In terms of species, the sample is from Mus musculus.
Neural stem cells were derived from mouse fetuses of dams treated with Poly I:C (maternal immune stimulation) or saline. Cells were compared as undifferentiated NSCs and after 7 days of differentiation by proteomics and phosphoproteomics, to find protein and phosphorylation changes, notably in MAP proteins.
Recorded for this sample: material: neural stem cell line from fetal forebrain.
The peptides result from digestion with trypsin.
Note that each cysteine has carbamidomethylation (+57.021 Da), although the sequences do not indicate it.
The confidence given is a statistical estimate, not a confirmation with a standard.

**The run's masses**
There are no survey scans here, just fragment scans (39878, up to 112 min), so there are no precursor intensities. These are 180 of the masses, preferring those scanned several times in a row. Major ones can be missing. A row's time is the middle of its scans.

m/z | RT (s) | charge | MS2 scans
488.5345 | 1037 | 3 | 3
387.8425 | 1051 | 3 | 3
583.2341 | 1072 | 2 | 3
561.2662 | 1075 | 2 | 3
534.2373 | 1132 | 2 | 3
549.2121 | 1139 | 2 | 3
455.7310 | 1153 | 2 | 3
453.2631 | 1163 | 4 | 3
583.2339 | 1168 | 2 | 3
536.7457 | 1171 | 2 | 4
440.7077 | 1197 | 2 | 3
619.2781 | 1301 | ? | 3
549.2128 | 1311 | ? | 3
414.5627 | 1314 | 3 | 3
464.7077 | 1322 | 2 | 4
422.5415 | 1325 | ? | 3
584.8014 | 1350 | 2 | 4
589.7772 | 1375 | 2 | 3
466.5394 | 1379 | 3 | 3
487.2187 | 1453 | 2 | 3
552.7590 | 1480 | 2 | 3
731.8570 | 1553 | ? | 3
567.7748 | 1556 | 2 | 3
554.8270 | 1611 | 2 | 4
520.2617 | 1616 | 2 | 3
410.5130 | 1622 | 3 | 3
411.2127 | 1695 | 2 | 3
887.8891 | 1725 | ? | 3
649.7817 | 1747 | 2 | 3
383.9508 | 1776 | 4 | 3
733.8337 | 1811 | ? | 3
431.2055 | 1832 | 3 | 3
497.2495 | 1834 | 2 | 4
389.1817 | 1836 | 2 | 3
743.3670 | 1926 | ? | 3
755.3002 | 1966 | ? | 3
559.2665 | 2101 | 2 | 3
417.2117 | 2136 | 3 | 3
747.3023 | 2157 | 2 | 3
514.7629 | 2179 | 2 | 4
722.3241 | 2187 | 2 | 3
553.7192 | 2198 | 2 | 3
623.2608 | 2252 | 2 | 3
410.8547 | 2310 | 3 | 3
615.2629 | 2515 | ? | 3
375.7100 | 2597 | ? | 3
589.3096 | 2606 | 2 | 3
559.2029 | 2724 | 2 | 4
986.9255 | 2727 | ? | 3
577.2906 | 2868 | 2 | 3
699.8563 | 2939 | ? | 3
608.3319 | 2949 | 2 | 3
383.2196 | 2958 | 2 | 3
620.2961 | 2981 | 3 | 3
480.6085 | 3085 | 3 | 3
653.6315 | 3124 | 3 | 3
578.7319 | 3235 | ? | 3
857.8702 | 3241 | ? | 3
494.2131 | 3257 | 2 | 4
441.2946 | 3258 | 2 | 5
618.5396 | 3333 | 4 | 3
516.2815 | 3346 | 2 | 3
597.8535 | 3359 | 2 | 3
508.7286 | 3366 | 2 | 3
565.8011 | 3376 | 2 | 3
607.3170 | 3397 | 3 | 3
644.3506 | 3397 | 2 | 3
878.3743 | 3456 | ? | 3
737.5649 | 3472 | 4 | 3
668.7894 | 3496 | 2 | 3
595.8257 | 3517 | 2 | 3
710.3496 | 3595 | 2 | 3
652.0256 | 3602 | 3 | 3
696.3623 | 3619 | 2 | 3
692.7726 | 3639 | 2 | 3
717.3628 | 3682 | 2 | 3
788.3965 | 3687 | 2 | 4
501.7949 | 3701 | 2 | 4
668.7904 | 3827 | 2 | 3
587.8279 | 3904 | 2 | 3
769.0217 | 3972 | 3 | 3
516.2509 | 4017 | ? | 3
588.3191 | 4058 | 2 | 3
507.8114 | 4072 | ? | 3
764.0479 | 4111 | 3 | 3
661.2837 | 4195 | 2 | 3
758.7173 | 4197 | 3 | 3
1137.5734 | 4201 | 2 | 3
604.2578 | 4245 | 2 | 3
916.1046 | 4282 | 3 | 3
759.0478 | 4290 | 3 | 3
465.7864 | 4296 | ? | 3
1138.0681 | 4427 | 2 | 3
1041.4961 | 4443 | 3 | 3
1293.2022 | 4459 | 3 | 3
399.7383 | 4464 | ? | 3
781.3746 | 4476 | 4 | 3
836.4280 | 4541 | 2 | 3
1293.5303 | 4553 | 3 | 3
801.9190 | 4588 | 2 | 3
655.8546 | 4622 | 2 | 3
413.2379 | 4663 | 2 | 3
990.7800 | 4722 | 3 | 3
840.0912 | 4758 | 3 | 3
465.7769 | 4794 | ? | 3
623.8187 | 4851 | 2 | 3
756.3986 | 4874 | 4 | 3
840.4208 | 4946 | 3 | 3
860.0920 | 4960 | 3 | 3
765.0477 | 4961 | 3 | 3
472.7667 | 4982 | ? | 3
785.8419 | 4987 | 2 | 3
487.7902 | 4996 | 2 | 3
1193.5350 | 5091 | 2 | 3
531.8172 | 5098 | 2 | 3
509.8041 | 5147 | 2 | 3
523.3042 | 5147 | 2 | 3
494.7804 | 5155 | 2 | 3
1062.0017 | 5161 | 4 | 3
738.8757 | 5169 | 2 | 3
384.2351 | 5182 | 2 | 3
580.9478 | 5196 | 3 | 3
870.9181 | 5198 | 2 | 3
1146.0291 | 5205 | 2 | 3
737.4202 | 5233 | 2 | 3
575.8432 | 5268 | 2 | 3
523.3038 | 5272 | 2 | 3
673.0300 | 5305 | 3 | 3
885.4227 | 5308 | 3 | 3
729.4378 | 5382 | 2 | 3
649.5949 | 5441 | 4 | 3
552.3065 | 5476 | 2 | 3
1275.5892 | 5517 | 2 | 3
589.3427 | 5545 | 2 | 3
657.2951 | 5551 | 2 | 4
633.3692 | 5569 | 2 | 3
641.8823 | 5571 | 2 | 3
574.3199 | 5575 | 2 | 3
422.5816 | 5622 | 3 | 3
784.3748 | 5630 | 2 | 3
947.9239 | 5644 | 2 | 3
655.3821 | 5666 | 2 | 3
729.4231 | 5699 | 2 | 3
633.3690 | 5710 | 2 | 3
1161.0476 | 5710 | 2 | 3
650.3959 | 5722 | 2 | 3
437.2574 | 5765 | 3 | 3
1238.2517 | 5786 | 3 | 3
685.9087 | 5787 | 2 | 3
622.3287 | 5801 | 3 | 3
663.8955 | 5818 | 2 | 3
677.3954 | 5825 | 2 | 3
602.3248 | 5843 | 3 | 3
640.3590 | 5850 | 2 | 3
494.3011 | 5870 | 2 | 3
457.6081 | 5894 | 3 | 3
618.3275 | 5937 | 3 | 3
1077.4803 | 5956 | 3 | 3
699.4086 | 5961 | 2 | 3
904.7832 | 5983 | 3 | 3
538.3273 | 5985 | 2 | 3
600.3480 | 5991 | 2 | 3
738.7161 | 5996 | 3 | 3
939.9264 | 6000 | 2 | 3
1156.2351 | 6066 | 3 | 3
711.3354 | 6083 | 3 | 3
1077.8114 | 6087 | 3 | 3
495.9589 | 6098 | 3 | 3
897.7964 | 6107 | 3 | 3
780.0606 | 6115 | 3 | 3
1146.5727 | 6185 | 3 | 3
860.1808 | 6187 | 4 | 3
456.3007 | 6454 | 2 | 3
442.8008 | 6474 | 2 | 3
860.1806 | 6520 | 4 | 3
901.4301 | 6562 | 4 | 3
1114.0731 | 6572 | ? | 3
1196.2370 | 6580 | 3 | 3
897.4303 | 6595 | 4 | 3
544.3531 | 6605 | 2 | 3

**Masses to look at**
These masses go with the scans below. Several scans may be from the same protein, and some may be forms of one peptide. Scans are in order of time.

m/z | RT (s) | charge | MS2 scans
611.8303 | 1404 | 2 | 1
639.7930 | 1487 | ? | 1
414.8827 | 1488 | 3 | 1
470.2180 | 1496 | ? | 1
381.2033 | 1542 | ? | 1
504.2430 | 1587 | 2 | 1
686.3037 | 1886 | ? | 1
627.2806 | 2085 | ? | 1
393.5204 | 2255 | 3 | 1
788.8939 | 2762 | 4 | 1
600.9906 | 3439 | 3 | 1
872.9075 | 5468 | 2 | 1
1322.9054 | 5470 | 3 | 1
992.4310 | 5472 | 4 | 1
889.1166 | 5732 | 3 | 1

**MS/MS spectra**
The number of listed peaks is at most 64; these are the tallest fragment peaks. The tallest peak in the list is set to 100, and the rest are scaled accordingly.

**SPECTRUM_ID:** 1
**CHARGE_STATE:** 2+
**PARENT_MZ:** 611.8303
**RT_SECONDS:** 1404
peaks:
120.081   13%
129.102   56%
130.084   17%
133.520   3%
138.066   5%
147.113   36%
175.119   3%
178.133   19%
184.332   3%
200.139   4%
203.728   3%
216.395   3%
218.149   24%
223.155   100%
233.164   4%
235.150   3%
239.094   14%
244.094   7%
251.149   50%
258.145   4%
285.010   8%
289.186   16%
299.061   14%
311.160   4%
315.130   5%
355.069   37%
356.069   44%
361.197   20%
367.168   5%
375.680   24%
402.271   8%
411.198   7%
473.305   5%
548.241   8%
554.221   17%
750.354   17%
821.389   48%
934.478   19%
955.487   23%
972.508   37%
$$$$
Peak identities:
147.113 y1 +K
218.149 y2 +A
289.186 y3 +A
402.271 y4 +L
473.305 y5 +A
972.508 y9
251.149 b2 +HI
311.160 b5^2 +QQN
750.354 b6 +E
375.680 b6^2
821.389 b7 +A
411.198 b7^2
934.478 b8 +L
129.102 y1-H2O
130.084 y1-NH3
200.139 y2-H2O
955.487 y9-NH3
361.197 b3-H2O
367.168 b6-NH3^2
223.155 a2
244.094 int NE
315.130 int NEA
Match: HIQQNEALAAK - almost certain, 99%

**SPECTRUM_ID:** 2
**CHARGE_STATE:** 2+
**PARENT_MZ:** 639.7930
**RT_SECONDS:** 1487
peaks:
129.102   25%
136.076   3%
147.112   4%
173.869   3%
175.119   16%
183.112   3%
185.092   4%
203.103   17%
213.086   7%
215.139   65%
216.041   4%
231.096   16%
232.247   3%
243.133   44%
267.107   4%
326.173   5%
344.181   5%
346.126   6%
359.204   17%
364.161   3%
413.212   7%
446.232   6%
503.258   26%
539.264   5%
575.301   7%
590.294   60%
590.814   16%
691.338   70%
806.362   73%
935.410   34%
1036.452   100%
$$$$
Peak identities:
175.119 y1 +R
359.204 y3 +PS
446.232 y4 +S
503.258 y5 +G
590.294 y6 +S
691.338 y7 +T
806.362 y8 +D
935.410 y9 +E
1036.452 y10 +T
243.133 b2 +LE
344.181 b3 +T
326.173 b3-H2O
215.139 a2
185.092 int SP
203.103 int ET-CO
213.086 int ET-H2O
231.096 int ET
346.126 int TED
Match: LETEDTSGSPSR - almost certain, 99%

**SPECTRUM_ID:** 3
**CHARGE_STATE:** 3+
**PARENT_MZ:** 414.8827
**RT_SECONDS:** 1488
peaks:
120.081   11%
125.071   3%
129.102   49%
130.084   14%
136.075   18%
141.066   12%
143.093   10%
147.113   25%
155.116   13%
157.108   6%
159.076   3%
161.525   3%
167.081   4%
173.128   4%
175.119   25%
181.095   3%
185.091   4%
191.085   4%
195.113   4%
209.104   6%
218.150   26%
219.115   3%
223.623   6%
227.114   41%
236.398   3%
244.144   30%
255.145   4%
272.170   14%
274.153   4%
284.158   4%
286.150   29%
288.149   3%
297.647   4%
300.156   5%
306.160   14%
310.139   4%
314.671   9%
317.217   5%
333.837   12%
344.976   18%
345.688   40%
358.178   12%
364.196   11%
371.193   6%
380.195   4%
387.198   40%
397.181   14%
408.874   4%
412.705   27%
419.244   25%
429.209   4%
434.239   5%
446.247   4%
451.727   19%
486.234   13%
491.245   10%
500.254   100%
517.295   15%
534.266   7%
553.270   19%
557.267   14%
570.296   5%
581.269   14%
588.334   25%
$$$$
Peak identities:
175.119 y1 +R
272.170 y2 +P
419.244 y3 +F
534.266 y4 +D
345.688 y5^2 +R
451.727 y7^2 +PD
500.254 y8^2 +P
333.837 y8^3
244.144 b2 +SR
553.270 b5 +PPD
412.705 b7^2 +RD
486.234 b8^2 +F
157.108 y1-H2O
255.145 y2-NH3
491.245 y8-H2O^2
227.114 b2-NH3
408.874 precursor-H2O^3
195.113 int PP
310.139 int PPD
581.269 int PPDRD
120.081 immonium F
Match: SRPPDRDFPR - almost certain, 99%

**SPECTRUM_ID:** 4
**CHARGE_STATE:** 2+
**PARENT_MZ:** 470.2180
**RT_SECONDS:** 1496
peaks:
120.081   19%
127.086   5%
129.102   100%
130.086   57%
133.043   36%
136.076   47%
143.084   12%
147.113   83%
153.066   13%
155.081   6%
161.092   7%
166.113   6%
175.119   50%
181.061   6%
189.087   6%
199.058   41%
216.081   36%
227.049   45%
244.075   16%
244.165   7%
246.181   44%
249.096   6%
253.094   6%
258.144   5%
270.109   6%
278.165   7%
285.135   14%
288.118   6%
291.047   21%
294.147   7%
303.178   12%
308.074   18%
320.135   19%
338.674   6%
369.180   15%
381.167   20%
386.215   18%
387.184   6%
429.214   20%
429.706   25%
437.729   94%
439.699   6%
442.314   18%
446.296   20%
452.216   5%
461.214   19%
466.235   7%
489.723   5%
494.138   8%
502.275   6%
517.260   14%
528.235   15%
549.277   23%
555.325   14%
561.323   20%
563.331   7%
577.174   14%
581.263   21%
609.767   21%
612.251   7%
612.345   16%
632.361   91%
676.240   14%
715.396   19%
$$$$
Peak identities:
147.113 y1 +K
246.181 y2 +V
446.296 y4 +TV
561.323 y5 +D
632.361 y6 +A
308.074 b2 +CM(+15.99)
494.138 b4 +AD
129.102 y1-H2O
130.086 y1-NH3
715.396 y7-CH4SO
244.075 b2-CH4SO
577.174 b5-H2O
676.240 b6-H2O
133.043 a1
461.214 precursor-H2O^2
270.109 int ADT-H2O
288.118 int ADT
387.184 int ADTV
Match: CM(+15.99)ADTVVK - almost certain, 99%

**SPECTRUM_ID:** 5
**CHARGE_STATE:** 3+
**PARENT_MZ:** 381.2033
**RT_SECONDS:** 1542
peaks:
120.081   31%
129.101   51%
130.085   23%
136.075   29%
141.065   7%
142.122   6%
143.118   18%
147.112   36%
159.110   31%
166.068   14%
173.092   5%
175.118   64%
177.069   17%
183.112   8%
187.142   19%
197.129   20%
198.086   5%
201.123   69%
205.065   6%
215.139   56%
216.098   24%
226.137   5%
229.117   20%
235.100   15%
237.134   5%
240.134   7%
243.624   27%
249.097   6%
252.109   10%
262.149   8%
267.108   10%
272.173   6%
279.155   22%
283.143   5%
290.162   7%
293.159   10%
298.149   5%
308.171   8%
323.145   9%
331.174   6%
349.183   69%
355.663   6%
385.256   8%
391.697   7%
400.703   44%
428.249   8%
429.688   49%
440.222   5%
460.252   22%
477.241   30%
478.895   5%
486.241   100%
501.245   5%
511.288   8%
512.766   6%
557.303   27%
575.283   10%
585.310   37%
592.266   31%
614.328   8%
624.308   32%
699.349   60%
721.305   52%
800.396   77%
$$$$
Peak identities:
175.118 y1 +R
262.149 y2 +S
349.183 y3 +S
486.241 y4 +H
243.624 y4^2
585.310 y5 +V
293.159 y5^2
699.349 y6 +N
800.396 y7 +T
400.703 y7^2
229.117 b2 +VE
331.174 y3-H2O
391.697 y7-H2O^2
512.766 y9-H2O^2
201.123 a2
187.142 int IT-CO
197.129 int IT-H2O
198.086 int TN-H2O
215.139 int IT
216.098 int TN
237.134 int VH
428.249 int ITNV
Match: VEITNVHSSR - almost certain, 99%

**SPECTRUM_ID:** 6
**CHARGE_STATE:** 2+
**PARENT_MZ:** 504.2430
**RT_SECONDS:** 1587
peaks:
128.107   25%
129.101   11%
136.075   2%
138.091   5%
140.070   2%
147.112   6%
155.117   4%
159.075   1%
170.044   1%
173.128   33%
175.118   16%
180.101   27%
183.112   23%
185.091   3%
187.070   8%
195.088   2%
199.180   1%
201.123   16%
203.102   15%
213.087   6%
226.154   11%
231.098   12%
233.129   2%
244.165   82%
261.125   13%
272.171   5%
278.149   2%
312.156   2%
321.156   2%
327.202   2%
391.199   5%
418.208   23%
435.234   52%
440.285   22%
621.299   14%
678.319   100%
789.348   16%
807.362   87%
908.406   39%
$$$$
Peak identities:
175.118 y1 +R
435.234 y3 +PY
621.299 y5 +GE
678.319 y6 +G
807.362 y7 +E
908.406 y8 +T
201.123 b2 +VT
321.156 y2-NH3
418.208 y3-NH3
789.348 y7-H2O
183.112 b2-H2O
312.156 b3-H2O
173.128 a2
159.075 int EG-CO
187.070 int EG
203.102 int TE-CO
213.087 int TE-H2O
231.098 int TE
233.129 int PY-CO
261.125 int PY
136.075 immonium Y
Match: VTEGGEPYR - almost certain, 99%

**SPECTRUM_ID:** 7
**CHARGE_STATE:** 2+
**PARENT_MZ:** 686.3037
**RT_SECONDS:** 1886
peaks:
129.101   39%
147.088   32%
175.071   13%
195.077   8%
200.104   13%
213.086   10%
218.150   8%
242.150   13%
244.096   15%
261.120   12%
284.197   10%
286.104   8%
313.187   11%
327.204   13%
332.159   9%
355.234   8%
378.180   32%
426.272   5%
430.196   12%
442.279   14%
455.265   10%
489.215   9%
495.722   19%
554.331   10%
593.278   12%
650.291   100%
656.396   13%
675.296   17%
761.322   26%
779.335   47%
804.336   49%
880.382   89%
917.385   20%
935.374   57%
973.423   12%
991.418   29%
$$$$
Peak identities:
218.150 y2 +AK
378.180 y3 +C
593.278 y5 +QS
650.291 y6 +G
779.335 b7
129.101 y1-H2O
761.322 b7-H2O
Match: YLMGEQGQSCAK - highly likely, 85%

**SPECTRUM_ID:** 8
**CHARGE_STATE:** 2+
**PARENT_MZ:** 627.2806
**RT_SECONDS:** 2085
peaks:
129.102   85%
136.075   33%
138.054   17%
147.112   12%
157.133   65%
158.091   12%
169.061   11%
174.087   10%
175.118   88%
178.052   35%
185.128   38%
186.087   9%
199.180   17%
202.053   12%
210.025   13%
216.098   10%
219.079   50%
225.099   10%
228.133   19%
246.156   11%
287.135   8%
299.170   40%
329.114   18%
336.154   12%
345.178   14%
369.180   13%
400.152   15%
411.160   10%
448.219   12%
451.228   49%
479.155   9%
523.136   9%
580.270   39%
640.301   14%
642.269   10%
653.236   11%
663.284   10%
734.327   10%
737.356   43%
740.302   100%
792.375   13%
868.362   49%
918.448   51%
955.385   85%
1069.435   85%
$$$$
Peak identities:
175.118 y1 +R
451.228 y3 +FE
580.270 y4 +E
740.302 y5 +C
868.362 y6 +Q
955.385 y7 +S
1069.435 y8 +N
185.128 b2 +LA
299.170 b3 +N
158.091 y1-NH3
287.135 y2-NH3
157.133 a2
186.087 int AN
216.098 int SQ
Match: LANSQCEFER - almost certain, 99%

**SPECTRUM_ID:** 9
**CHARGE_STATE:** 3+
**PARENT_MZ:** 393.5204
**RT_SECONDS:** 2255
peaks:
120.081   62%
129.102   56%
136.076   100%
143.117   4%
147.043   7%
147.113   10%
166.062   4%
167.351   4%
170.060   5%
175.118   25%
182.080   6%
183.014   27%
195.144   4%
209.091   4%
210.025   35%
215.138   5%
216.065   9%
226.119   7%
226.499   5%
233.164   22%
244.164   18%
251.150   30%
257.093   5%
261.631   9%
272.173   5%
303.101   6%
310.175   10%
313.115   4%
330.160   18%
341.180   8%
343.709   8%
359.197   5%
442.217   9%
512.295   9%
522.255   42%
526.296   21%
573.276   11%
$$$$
Peak identities: no ion series assigned
Match: no reliable match

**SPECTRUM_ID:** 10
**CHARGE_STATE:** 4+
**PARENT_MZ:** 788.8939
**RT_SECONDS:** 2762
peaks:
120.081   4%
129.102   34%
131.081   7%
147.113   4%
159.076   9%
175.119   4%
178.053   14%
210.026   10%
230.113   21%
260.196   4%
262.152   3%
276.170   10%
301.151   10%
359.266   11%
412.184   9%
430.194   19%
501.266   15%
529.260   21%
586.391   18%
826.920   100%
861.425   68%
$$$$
Peak identities: no ion series assigned
Match: none found

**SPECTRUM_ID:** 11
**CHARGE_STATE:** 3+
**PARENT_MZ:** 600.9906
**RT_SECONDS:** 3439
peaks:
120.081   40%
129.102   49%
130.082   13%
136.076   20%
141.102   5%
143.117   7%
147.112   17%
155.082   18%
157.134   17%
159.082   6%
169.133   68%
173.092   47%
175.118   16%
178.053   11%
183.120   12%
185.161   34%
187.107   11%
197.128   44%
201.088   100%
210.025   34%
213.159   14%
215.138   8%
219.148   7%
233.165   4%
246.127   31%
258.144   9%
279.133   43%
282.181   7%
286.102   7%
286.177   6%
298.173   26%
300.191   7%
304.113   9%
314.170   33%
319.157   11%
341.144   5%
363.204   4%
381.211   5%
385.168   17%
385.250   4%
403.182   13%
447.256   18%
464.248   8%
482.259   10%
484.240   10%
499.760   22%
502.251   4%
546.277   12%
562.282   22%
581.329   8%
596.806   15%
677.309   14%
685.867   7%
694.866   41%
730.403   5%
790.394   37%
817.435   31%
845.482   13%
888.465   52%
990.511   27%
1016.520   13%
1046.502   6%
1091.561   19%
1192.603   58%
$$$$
Peak identities:
147.112 y1 +K
319.157 y3 +GD
447.256 y4 +K
562.282 y5 +D
677.309 y6 +D
790.394 y7 +L
990.511 y9 +TV
1091.561 y10 +T
546.277 y10^2
1192.603 y11 +T
596.806 y11^2
694.866 y13^2 +PV
201.088 b2 +AE
314.170 b3 +I
129.102 y1-H2O
685.867 y13-H2O^2
173.092 a2
286.177 a3
Match: AEIVPVTTTVLDDKGDK - almost certain, 99%

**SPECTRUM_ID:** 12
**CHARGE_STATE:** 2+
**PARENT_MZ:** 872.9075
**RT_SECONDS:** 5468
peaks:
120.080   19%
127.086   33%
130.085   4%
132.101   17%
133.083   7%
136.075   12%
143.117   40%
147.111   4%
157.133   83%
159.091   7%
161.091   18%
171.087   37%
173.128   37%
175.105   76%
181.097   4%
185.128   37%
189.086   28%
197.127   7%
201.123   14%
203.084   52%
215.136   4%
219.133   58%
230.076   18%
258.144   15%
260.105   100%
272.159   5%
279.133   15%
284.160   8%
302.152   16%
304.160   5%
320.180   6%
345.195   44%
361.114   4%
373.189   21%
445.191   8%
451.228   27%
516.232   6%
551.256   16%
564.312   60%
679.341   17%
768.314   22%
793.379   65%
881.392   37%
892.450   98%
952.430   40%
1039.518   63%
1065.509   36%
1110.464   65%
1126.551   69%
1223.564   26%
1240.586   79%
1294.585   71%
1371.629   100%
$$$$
Peak identities:
132.101 y1 +I
219.133 y2 +S
320.180 y3 +T
451.228 y4 +M
793.379 y7 +LND
185.128 b2 +AI
272.159 b3 +S
516.232 b5 +DE
881.392 b8 +LDH
952.430 b9 +A
1065.509 b10 +L
1294.585 b12 +ND
201.123 y2-H2O
157.133 a2
361.114 int NDM
445.191 int ISDE
Match: AISDELDHALNDMTSI - almost certain, 99%

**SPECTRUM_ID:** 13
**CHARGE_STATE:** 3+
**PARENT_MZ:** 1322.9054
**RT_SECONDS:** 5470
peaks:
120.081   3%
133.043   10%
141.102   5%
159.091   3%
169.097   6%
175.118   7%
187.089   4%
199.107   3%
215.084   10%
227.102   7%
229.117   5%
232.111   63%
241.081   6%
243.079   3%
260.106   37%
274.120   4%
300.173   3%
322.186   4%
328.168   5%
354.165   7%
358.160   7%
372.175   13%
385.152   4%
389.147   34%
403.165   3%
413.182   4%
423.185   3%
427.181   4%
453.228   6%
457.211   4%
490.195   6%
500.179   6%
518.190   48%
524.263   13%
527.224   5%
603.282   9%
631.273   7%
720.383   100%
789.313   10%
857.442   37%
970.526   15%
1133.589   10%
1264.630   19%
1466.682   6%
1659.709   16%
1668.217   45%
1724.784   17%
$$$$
Peak identities:
175.118 y1 +R
322.186 y2 +F
453.228 y3 +M
524.263 y4 +A
720.383 y6 +PV
857.442 y7 +H
970.526 y8 +L
1133.589 y9 +Y
1264.630 y10 +M
1466.682 y12 +SD
1724.784 y15 +GSN
260.106 b2 +CV
389.147 b3 +E
518.190 b4 +E
631.273 b5 +L
1659.709 y29-H2O^2
500.179 b4-H2O
133.043 a1
232.111 a2
490.195 a4
603.282 a5
199.107 int PE-CO
227.102 int PE
229.117 int VE
354.165 int EEL-H2O
358.160 int VEE
372.175 int EEL
413.182 int PEW
423.185 int SSTF
527.224 int PEWN
789.313 int PEWNFD
120.081 immonium F
159.091 immonium W
Match: CVEELPEWNFDGSSTFQSEGSNSDMYLHPVAMFR - highly likely, 90%

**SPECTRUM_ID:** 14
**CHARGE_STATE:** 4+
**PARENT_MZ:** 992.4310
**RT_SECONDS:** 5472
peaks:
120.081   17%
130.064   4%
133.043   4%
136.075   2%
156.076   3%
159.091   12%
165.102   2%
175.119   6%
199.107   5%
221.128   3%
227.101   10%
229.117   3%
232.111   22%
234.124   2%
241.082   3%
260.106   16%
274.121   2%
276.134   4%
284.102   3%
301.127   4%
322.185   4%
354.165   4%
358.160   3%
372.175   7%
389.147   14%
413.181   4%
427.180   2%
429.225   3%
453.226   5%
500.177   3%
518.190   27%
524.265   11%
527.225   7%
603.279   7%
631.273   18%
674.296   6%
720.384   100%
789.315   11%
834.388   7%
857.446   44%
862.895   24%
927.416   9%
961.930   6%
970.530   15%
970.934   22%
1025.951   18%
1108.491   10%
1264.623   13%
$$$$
Same neutral mass as scan 13, in a different charge state and at about the same time. Shared peaks include that scan's y1, y2, y3, y4, y6, y7, y8 and y10.
Peak identities:
175.119 y1 +R
322.185 y2 +F
453.226 y3 +M
524.265 y4 +A
720.384 y6 +PV
857.446 y7 +H
429.225 y7^2
970.530 y8 +L
1264.623 y10 +MY
834.388 y14^2
862.895 y15^2 +G
927.416 y16^2 +E
970.934 y17^2 +S
1108.491 y19^2 +FQ
260.106 b2 +CV
389.147 b3 +E
518.190 b4 +E
631.273 b5 +L
961.930 y17-H2O^2
1025.951 y18-H2O^2
500.177 b4-H2O
133.043 a1
232.111 a2
603.279 a5
199.107 int PE-CO
227.101 int PE
229.117 int VE
276.134 int FQ
301.127 int WN
354.165 int EEL-H2O
358.160 int VEE
372.175 int EEL
413.181 int PEW
527.225 int PEWN
789.315 int PEWNFD
120.081 immonium F
136.075 immonium Y
159.091 immonium W
Match: CVEELPEWNFDGSSTFQSEGSNSDMYLHPVAMFR - almost certain, 99%

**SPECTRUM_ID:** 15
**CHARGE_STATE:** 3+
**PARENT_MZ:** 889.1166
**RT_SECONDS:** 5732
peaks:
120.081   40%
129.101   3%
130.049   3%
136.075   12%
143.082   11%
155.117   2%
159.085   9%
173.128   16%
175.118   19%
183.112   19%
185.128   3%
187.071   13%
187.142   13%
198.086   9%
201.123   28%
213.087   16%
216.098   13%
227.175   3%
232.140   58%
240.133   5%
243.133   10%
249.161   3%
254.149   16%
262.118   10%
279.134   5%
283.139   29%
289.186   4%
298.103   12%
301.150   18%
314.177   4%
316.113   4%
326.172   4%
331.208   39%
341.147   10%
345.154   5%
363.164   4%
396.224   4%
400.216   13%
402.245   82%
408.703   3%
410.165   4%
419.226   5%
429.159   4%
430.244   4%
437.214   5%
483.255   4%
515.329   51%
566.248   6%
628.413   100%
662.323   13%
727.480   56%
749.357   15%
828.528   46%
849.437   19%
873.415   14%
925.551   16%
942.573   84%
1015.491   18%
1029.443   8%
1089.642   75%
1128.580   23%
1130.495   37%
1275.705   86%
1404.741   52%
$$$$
Peak identities:
175.118 y1 +R
232.140 y2 +G
331.208 y3 +V
402.245 y4 +A
515.329 y5 +L
628.413 y6 +L
727.480 y7 +V
828.528 y8 +T
942.573 y9 +N
1089.642 y10 +F
1275.705 y12 +GE
1404.741 y13 +E
201.123 b2 +VT
400.216 b4 +AQ
925.551 y9-NH3
183.112 b2-H2O
254.149 b3-H2O
1029.443 b10-H2O
1130.495 b11-H2O
173.128 a2
185.128 int LA
187.071 int EG
198.086 int QS-H2O
216.098 int QS
227.175 int LL
243.133 int IE
262.118 int FN
283.139 int TAQ-H2O
298.103 int EGE-H2O
301.150 int TAQ
316.113 int EGE
345.154 int FNT-H2O
363.164 int FNT
120.081 immonium F
Match: VTAQSTNSEETIEGEFNTVLLAVGR - almost certain, 99%

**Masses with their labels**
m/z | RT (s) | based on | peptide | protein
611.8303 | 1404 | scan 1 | HIQQNEALAAK | Timm9
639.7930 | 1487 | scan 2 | LETEDTSGSPSR | Lmnb2
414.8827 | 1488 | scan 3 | SRPPDRDFPR | Bphl
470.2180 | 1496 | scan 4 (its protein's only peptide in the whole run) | CM(+15.99)ADTVVK | Micos10 (rests on one peptide)
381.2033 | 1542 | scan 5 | VEITNVHSSR | Tdrd7
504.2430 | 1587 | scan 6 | VTEGGEPYR | Ganab
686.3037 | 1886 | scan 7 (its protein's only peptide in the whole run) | YLMGEQGQSCAK | Ppm1d (rests on one peptide)
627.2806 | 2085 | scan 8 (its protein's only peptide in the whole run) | LANSQCEFER | Brd7 (rests on one peptide)
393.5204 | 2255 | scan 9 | unknown | -
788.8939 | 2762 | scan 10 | unknown | -
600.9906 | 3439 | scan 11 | AEIVPVTTTVLDDKGDK | Acaa1a
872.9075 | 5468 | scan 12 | AISDELDHALNDMTSI | Tpm3
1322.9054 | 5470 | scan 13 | CVEELPEWNFDGSSTFQSEGSNSDMYLHPVAMFR | Glul
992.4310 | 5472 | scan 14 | CVEELPEWNFDGSSTFQSEGSNSDMYLHPVAMFR | Glul
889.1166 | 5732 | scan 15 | VTAQSTNSEETIEGEFNTVLLAVGR | Txnrd1